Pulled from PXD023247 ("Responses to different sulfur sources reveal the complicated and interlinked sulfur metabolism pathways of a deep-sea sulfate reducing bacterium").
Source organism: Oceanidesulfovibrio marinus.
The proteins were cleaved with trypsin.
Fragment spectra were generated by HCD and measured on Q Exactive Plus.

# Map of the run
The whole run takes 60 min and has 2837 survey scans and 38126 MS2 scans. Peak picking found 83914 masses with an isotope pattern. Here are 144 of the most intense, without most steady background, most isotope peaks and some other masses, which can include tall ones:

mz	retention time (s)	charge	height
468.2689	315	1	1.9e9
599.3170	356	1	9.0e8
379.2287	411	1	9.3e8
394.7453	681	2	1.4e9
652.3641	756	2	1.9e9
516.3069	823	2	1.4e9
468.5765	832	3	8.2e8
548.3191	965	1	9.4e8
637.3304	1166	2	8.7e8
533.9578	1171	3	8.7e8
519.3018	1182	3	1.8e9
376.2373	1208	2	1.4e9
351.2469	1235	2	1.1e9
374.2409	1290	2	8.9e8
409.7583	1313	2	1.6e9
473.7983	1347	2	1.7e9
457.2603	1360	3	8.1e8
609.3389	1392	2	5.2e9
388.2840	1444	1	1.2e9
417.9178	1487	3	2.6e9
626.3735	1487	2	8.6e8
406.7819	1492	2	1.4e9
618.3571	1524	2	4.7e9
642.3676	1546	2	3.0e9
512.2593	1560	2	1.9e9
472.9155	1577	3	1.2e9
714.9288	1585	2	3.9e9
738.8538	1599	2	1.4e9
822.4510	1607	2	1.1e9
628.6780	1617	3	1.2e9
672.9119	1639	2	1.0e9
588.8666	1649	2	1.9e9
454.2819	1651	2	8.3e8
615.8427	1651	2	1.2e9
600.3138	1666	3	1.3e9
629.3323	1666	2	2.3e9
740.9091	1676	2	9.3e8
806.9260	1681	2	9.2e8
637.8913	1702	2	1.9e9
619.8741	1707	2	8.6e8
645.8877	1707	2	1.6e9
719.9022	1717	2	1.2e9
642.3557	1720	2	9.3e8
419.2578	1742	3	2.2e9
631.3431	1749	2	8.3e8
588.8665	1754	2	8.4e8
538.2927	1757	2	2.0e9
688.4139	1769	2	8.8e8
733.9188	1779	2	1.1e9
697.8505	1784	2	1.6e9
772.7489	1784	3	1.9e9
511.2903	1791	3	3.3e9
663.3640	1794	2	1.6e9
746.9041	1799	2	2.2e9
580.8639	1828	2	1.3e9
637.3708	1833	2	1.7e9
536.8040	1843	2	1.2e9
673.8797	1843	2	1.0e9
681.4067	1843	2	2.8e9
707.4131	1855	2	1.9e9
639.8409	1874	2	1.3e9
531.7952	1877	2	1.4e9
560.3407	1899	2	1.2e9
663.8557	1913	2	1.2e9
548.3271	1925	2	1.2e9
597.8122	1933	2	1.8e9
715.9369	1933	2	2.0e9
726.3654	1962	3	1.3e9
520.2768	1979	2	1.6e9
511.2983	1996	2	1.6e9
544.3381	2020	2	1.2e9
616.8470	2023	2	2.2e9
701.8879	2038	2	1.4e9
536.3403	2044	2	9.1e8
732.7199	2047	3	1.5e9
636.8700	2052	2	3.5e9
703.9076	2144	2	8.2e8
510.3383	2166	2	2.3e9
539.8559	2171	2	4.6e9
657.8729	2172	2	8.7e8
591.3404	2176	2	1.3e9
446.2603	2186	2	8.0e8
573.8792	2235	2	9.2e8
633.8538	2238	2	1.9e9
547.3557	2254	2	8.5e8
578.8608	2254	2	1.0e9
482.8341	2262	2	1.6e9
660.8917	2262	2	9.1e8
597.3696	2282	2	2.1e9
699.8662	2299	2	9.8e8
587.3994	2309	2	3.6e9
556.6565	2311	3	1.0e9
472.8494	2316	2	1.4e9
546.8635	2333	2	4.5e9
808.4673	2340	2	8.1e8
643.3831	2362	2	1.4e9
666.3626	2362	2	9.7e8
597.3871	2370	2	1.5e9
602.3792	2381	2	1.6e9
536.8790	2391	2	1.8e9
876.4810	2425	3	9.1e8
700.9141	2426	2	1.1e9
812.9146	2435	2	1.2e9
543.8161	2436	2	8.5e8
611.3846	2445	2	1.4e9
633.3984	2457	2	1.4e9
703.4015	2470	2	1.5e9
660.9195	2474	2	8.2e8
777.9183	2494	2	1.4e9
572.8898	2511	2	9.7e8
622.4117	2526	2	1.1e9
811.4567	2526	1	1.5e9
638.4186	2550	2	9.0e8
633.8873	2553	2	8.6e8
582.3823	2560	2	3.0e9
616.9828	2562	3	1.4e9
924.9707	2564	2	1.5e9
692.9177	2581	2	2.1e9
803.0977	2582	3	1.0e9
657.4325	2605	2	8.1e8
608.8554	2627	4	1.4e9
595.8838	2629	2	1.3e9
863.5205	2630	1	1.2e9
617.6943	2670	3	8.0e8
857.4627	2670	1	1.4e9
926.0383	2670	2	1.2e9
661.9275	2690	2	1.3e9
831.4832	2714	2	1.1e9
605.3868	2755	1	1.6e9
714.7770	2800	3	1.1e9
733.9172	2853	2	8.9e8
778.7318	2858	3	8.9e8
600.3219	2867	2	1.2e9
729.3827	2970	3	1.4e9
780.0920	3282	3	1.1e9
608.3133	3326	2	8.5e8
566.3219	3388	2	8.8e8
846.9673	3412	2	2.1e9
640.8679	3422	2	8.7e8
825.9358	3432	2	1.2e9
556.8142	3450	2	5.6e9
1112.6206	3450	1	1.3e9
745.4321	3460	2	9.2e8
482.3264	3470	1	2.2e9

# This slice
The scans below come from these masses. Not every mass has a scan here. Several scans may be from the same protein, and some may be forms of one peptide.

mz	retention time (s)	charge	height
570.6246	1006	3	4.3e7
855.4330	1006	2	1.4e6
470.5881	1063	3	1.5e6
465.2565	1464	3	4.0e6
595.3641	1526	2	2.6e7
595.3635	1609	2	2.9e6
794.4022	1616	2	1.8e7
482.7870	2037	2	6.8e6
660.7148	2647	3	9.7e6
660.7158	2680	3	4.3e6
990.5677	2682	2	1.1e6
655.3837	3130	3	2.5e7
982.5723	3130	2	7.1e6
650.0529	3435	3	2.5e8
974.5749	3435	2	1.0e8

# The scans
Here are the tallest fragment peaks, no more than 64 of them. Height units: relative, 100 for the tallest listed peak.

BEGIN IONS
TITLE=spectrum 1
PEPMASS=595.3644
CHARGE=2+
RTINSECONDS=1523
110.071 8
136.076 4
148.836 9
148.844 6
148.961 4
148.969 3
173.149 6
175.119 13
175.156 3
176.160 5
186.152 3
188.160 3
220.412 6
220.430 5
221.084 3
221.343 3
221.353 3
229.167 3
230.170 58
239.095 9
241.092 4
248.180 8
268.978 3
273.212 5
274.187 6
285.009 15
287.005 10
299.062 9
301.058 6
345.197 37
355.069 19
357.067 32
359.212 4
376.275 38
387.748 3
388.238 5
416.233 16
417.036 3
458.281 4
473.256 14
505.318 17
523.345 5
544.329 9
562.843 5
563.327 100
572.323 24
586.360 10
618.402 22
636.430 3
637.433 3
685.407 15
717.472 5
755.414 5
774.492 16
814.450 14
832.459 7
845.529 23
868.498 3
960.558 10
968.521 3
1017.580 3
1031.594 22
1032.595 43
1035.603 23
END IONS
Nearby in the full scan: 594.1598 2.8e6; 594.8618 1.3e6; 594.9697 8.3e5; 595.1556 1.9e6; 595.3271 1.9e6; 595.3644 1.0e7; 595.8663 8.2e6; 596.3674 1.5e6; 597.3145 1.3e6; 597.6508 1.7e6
Peptide matches: {"[TMT6plex]-DAGVLEK[TMT6plex]": "99%"}
Fragment annotation:
230.170 cleaved tag
345.197 b1
376.275 y1
387.748 y5^2
388.238 a2
416.233 b2
473.256 b3
505.318 y2
544.329 a4
572.323 b4
586.360 parent-H2O^2
618.402 y3
685.407 b5
717.472 y4
774.492 y5
814.450 b6
845.529 y6

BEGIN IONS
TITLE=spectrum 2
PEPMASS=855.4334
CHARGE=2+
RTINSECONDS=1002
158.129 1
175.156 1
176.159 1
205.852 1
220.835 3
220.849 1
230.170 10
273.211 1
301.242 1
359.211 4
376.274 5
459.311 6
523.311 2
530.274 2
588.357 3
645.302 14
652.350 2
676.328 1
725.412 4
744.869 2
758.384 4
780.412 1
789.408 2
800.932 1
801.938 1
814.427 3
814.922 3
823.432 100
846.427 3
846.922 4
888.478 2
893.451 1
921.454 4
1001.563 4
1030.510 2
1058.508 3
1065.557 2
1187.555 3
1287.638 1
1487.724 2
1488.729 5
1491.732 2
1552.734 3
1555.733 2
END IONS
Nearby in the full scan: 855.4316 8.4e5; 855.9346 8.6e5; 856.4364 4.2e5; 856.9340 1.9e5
Peptide matches: {"[TMT6plex]-EGNDLYHEM[Oxidation]K[TMT6plex]": "99%"}
Fragment annotation:
230.170 cleaved tag
359.211 b1
376.274 y1
459.311 y2-CH4SO
523.311 y2
530.274 b3
588.357 y3-CH4SO
645.302 b4
652.350 y3
676.328 y9^2
725.412 y4-CH4SO
758.384 b5
789.408 y4
823.432 parent-CH4SO^2
846.427 parent-H2O^2
846.922 parent-NH3^2
888.478 y5-CH4SO
893.451 a6
921.454 b6
1001.563 y6-CH4SO
1030.510 a7
1058.508 b7
1065.557 y6
1187.555 b8

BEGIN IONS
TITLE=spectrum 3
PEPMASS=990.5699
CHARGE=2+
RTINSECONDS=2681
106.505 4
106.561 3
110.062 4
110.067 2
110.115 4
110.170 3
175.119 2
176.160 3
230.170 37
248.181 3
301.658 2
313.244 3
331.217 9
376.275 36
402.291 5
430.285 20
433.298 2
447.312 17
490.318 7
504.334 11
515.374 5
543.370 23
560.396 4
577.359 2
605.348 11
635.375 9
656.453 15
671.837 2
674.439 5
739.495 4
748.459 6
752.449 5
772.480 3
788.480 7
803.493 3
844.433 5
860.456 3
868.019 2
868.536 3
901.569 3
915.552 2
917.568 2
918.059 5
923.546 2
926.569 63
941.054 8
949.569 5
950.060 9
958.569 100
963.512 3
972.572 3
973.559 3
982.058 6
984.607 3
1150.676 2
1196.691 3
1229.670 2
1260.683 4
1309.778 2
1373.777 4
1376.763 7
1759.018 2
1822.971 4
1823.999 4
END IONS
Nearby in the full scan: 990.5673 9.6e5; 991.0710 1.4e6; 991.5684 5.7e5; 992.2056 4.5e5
Peptide matches: {"[TMT6plex]-TVILM[Oxidation]EM[Oxidation]INNIAK[TMT6plex]": "99%"}
Fragment annotation:
230.170 cleaved tag
331.217 b1
376.275 y1
402.291 a2
430.285 b2
447.312 y2
515.374 a3
543.370 b3
560.396 y3
656.453 b4
674.439 y4
739.495 b5-CH4SO
788.480 y5
803.493 b5
868.536 b6-CH4SO
901.569 y6
958.569 parent-CH4SO^2
982.058 parent-NH3^2
984.607 y7-CH4SO
1260.683 y9-CH4SO

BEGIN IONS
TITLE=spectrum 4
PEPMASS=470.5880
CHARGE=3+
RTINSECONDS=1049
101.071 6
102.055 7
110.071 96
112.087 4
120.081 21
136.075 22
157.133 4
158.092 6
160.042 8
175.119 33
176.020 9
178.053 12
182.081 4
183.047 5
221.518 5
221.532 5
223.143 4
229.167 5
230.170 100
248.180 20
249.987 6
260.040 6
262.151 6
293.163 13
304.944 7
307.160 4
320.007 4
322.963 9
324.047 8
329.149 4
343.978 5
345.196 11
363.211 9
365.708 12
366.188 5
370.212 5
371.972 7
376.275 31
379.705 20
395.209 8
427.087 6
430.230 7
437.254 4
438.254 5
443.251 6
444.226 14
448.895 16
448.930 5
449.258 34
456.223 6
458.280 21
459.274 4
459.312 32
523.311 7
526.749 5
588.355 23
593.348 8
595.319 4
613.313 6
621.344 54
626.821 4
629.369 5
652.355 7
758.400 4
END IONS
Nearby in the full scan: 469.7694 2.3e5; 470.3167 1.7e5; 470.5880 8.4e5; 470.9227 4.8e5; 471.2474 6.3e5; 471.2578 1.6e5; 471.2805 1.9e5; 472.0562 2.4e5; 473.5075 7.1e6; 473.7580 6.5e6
Against scan 2, this peptide measures about 300.11 Da lighter. Shared peaks include that scan's y1, y2 and y3. Moved by the same mass: that scan's b4 to 345.196 (b1 here), b5 to 458.280 (b2 here), b6 to 621.344 (b3 here), b7 to 758.400 (b4 here).
Peptide matches: {"[TMT6plex]-DLYHEM[Oxidation]K[TMT6plex]": "99%"}
Fragment annotation:
102.055 immonium E
110.071 immonium H
136.075 immonium Y
230.170 cleaved tag
345.196 b1
363.211 y4-CH4SO^2
376.275 y1
379.705 b4^2
395.209 y4^2
444.226 b5^2
449.258 parent-CH4SO^3
458.280 b2
459.312 y2-CH4SO
523.311 y2
588.355 y3-CH4SO
593.348 a3
621.344 b3
652.355 y3
758.400 b4

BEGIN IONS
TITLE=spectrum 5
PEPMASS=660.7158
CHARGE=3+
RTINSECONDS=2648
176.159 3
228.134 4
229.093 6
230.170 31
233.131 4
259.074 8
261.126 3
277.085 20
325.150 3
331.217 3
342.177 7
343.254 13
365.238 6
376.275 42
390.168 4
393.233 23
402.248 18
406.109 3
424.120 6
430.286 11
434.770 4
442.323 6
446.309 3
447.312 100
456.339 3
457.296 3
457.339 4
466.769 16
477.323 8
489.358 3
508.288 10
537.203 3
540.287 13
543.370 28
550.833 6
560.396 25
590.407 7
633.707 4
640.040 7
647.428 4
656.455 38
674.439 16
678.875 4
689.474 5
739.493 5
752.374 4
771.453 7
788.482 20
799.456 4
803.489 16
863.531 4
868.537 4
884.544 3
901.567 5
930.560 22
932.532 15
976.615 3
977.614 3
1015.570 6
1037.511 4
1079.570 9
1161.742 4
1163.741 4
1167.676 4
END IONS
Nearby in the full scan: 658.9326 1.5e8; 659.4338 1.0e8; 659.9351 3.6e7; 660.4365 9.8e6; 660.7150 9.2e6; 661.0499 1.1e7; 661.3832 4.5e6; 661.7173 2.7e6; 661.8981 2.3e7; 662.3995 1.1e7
The same neutral mass as scan 3, in a different charge state. Shared peaks include scan 3's b4, b5, y1, y2, y3, y4, y5 and y6.
Peptide matches: {"[TMT6plex]-TVILM[Oxidation]EM[Oxidation]INNIAK[TMT6plex]": "99%"}
Fragment annotation:
228.134 internal IN
229.093 internal NN
230.170 cleaved tag
233.131 internal LM[Oxidation]-CO
259.074 internal M[Oxidation]E-H2O
261.126 internal LM[Oxidation]
277.085 internal M[Oxidation]E
331.217 b1
342.177 internal INN
376.275 y1
390.168 internal LM[Oxidation]E
406.109 internal M[Oxidation]EM[Oxidation]-H2O
424.120 internal M[Oxidation]EM[Oxidation]
430.286 b2
447.312 y2
537.203 internal LM[Oxidation]EM[Oxidation]
543.370 b3
560.396 y3
656.455 b4
674.439 y4
739.493 b5-CH4SO
771.453 y5-NH3
788.482 y5
803.489 b5
868.537 b6-CH4SO
884.544 y6-NH3
901.567 y6
932.532 b6
1015.570 b7-CH4SO
1079.570 b7

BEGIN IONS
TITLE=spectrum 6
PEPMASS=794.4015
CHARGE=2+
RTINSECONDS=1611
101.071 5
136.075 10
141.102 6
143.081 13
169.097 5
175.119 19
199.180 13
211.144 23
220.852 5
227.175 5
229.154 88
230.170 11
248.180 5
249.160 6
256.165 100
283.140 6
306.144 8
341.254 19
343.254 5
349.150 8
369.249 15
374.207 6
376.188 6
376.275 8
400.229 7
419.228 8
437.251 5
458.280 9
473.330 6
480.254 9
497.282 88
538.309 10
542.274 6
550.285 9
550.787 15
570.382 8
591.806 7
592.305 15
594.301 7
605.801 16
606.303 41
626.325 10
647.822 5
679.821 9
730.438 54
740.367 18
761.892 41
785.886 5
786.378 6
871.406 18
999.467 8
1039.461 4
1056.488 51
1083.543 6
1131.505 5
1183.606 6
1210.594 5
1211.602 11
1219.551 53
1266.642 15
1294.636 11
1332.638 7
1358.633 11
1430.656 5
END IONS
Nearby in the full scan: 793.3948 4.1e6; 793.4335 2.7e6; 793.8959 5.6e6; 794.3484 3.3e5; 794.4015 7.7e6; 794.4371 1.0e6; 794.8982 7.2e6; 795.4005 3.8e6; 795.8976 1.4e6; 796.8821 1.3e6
Peptide matches: {"AALIYGQMNEPPGAR": "99%"}
Fragment annotation:
101.071 immonium Q
136.075 immonium Y
143.081 b2
175.119 y1
199.180 internal LI-CO
227.175 internal LI
256.165 b3
341.254 a4
349.150 internal YGQ
369.249 b4
400.229 y4
480.254 y5-NH3
497.282 y5
626.325 y6
740.367 y7
785.886 parent-NH3^2
871.406 y8
999.467 y9
1039.461 y10-NH3
1056.488 y10
1219.551 y11
1332.638 y12

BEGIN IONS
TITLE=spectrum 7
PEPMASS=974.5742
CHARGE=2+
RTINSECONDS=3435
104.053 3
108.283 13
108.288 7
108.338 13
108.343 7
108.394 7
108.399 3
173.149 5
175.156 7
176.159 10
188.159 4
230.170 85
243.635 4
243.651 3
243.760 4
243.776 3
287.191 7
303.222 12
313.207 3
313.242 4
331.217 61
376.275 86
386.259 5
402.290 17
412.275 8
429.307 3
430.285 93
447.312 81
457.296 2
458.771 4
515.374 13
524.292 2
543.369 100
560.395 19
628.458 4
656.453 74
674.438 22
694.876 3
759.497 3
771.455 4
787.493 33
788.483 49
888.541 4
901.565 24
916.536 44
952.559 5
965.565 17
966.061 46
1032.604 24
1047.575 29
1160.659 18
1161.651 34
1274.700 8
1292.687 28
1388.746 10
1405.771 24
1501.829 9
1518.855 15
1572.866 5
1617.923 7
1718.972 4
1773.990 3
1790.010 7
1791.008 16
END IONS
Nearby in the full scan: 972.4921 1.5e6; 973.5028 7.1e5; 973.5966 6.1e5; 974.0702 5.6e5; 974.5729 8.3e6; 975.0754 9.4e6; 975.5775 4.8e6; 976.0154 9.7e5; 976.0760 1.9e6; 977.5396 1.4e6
Relative to scan 3, the neutral mass is about 31.99 Da lighter. The peaks in common include scan 3's b3, b4, y1, y2, y3, y4, y5 and y6.
Peptide matches: {"[TMT6plex]-TVILMEMINNIAK[TMT6plex]": "99%"}
Fragment annotation:
104.053 immonium M
230.170 cleaved tag
303.222 a1
331.217 b1
376.275 y1
402.290 a2
412.275 b2-H2O
430.285 b2
447.312 y2
515.374 a3
543.369 b3
560.395 y3
628.458 a4
656.453 b4
674.438 y4
694.876 y10-NH3^2
759.497 a5
771.455 y5-NH3
787.493 b5
788.483 y5
888.541 a6
901.565 y6
916.536 b6
965.565 parent-H2O^2
966.061 parent-NH3^2
1032.604 y7
1047.575 b7
1160.659 b8
1161.651 y8
1274.700 b9
1292.687 y9
1388.746 b10
1405.771 y10
1501.829 b11
1518.855 y11
1572.866 b12
1617.923 y12

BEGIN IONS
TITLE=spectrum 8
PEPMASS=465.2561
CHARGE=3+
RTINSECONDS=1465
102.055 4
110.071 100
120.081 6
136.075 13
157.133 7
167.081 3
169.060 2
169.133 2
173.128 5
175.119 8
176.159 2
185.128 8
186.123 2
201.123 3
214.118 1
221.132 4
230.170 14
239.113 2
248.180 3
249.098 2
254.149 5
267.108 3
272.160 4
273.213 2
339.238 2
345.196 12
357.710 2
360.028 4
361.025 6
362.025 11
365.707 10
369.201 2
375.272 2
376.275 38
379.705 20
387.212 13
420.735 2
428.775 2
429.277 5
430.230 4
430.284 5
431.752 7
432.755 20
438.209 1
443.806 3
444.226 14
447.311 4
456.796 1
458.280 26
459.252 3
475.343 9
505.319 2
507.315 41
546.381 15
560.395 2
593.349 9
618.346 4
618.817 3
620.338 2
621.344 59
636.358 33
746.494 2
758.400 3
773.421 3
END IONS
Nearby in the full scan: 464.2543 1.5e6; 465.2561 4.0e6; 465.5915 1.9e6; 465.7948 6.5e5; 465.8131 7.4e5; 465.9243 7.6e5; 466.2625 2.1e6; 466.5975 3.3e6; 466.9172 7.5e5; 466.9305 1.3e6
Compared with scan 4, this peptide measures about 16.00 Da lighter. The peaks in common include that scan's b1, b2, b3, b4, b4^2, b5^2 and y1. Shifted by that mass, divided by the ion's charge: that scan's y2 to 507.315, y3 to 636.358, y4^2 to 387.212.
Peptide matches: {"[TMT6plex]-DLYHEMK[TMT6plex]": "99%"}
Fragment annotation:
102.055 immonium E
110.071 immonium H
136.075 immonium Y
230.170 cleaved tag
239.113 internal HE-CO
249.098 internal HE-H2O
267.108 internal HE
345.196 b1
376.275 y1
379.705 b4^2
387.212 y4^2
430.284 a2
444.226 b5^2
458.280 b2
459.252 parent-H2O^3
507.315 y2
593.349 a3
618.346 y3-H2O
621.344 b3
636.358 y3
758.400 b4
773.421 y4

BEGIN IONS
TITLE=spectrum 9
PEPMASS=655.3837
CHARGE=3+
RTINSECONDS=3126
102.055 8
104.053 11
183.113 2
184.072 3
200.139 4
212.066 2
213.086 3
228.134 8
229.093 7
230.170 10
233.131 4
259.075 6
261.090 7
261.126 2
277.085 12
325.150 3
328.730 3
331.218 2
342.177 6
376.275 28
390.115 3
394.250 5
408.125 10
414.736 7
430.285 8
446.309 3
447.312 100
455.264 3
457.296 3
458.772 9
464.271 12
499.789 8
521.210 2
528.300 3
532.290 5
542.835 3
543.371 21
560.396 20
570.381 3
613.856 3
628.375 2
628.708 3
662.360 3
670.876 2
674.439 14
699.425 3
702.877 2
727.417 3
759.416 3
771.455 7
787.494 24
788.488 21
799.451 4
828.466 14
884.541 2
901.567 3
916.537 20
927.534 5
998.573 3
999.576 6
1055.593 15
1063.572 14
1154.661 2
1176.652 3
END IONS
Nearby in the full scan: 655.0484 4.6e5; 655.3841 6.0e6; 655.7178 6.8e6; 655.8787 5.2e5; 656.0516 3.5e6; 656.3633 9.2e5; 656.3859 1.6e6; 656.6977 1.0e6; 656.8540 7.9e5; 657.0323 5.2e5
Against scan 3, this peptide measures about 16.00 Da lighter. Shared peaks include that scan's b2, b3, y1, y2, y3, y4, y5 and y6. Moved by the same mass: scan 3's b5 to 787.494.
Peptide matches: {"[TMT6plex]-TVILMEM[Oxidation]INNIAK[TMT6plex]": "99%"}
Fragment annotation:
102.055 immonium E
104.053 immonium M
200.139 internal IN-CO
228.134 internal IN
229.093 internal NN
230.170 cleaved tag
233.131 internal M[Oxidation]I-CO
259.075 internal EM[Oxidation]-H2O
261.090 internal ME
261.126 internal M[Oxidation]I
277.085 internal EM[Oxidation]
331.218 b1
342.177 internal INN
376.275 y1
390.115 internal MEM[Oxidation]-H2O
408.125 internal MEM[Oxidation]
430.285 b2
447.312 y2
455.264 internal INNI
521.210 internal LMEM[Oxidation]
543.371 b3
560.396 y3
674.439 y4
702.877 y10-NH3^2
759.416 y11-NH3^2
771.455 y5-NH3
787.494 b5
788.488 y5
884.541 y6-NH3
901.567 y6
916.537 b6
999.576 b7-CH4SO
1063.572 b7
1176.652 b8

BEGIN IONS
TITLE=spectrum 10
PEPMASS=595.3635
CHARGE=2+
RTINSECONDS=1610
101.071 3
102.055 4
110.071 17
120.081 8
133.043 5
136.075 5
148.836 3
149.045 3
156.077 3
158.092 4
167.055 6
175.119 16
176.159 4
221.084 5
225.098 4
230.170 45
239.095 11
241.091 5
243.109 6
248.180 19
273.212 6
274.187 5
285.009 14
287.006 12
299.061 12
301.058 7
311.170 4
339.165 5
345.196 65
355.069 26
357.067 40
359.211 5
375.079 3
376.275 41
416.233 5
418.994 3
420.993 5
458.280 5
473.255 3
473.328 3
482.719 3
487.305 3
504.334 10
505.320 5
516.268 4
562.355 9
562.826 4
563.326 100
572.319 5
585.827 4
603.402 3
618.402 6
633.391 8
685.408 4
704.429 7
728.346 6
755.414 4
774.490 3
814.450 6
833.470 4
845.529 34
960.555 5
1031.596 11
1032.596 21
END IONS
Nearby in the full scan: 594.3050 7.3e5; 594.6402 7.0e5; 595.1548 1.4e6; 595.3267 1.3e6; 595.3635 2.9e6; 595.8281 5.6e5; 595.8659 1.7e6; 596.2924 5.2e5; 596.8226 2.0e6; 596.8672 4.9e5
The same precursor as scan 1. Recurring here: that scan's b4, b5, b6, y1, y2, y3, y5 and y6.
Peptide matches: {"[TMT6plex]-DAGVLEK[TMT6plex]": "99%"}
Fragment annotation:
102.055 immonium E
230.170 cleaved tag
345.196 b1
376.275 y1
416.233 b2
473.255 b3
487.305 y2-H2O
505.320 y2
572.319 b4
618.402 y3
685.408 b5
774.490 y5
814.450 b6
845.529 y6

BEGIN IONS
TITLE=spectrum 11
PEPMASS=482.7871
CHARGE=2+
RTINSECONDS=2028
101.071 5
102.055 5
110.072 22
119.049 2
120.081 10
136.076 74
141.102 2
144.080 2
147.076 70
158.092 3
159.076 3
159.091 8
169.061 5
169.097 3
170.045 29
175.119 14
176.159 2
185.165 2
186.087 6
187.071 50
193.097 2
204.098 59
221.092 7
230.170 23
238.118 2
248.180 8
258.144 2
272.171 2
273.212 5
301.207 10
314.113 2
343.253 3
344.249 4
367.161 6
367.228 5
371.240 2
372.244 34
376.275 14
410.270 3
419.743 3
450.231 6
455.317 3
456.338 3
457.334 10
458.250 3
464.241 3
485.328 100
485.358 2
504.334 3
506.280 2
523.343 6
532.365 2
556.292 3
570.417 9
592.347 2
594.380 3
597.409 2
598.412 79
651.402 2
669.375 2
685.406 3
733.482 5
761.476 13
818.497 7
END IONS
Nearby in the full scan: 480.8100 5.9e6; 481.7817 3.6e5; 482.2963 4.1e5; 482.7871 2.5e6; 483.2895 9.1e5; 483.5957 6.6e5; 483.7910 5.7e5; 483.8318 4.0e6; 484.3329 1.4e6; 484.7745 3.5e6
Peptide matches: {"[TMT6plex]-AALIYGQ": "98%"}
Fragment annotation:
101.071 immonium Q
136.076 immonium Y
147.076 y1
186.087 y2-H2O
187.071 y2-NH3
193.097 internal YG-CO
204.098 y2
221.092 internal YG
230.170 cleaved tag
273.212 a1
301.207 b1
344.249 a2
367.161 y3
372.244 b2
457.334 a3
485.328 b3
570.417 a4
598.412 b4
733.482 a5
761.476 b5
818.497 b6

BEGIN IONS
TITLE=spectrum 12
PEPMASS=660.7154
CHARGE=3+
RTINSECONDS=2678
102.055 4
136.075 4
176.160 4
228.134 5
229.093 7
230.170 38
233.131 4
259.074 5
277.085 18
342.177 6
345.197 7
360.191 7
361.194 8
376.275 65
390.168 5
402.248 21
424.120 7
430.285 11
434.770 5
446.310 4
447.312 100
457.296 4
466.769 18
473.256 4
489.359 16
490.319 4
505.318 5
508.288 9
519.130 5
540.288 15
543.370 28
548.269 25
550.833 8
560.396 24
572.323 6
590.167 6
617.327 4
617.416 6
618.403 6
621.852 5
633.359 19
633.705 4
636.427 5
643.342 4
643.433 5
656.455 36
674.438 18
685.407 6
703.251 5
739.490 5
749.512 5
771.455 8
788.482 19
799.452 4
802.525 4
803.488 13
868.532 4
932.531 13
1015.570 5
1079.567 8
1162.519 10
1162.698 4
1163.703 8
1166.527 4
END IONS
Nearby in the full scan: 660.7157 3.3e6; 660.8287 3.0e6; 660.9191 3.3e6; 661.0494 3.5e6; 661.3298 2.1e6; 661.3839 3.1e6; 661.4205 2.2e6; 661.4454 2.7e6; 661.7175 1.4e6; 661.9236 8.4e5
Same neutral mass as scan 3, at another charge and at about the same time. Shared peaks include that scan's b3, b4, b5, y1, y2, y3, y4 and y5.
Peptide matches: {"[TMT6plex]-TVILM[Oxidation]EM[Oxidation]INNIAK[TMT6plex]": "99%"}
Fragment annotation:
102.055 immonium E
228.134 internal IN
229.093 internal NN
230.170 cleaved tag
259.074 internal M[Oxidation]E-H2O
277.085 internal M[Oxidation]E
342.177 internal INN
376.275 y1
390.168 internal LM[Oxidation]E
424.120 internal M[Oxidation]EM[Oxidation]
430.285 b2
447.312 y2
543.370 b3
560.396 y3
656.455 b4
674.438 y4
739.490 b5-CH4SO
771.455 y5-NH3
788.482 y5
803.488 b5
868.532 b6-CH4SO
932.531 b6
1015.570 b7-CH4SO
1079.567 b7
Further peaks fit a co-eluting peptide: [TMT6plex]-DQVLFLK[TMT6plex] [z=2] - b2 473.256, y2 489.359, b3 572.323, y3 636.427, b4 685.407, y4 749.512

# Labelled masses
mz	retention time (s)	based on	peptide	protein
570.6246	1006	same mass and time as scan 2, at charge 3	[TMT6plex]-EGNDLYHEM[Oxidation]K[TMT6plex]	atpD
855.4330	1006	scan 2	[TMT6plex]-EGNDLYHEM[Oxidation]K[TMT6plex]	atpD
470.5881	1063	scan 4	[TMT6plex]-DLYHEM[Oxidation]K[TMT6plex]	atpD
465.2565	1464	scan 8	[TMT6plex]-DLYHEMK[TMT6plex]	atpD
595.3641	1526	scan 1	[TMT6plex]-DAGVLEK[TMT6plex]	atpD
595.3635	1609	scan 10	[TMT6plex]-DAGVLEK[TMT6plex]	atpD
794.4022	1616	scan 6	AALIYGQMNEPPGAR	atpD
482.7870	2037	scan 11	[TMT6plex]-AALIYGQ	atpD
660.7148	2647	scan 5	[TMT6plex]-TVILM[Oxidation]EM[Oxidation]INNIAK[TMT6plex]	atpD
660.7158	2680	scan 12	[TMT6plex]-TVILM[Oxidation]EM[Oxidation]INNIAK[TMT6plex]	atpD
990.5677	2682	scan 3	[TMT6plex]-TVILM[Oxidation]EM[Oxidation]INNIAK[TMT6plex]	atpD
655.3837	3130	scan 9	[TMT6plex]-TVILMEM[Oxidation]INNIAK[TMT6plex]	atpD
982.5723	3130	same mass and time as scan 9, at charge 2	[TMT6plex]-TVILMEM[Oxidation]INNIAK[TMT6plex]	atpD
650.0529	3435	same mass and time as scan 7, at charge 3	[TMT6plex]-TVILMEMINNIAK[TMT6plex]	atpD
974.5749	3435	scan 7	[TMT6plex]-TVILMEMINNIAK[TMT6plex]	atpD

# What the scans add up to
- Scans 1, 2, 3, 4, 5, 6, 7, 8, 9, 10, 11 and 12: 6 peptides of ATP synthase subunit beta (atpD, A0A6P1ZNR4). These scans cover residues 163-175 and 192-223 of its 471 residues.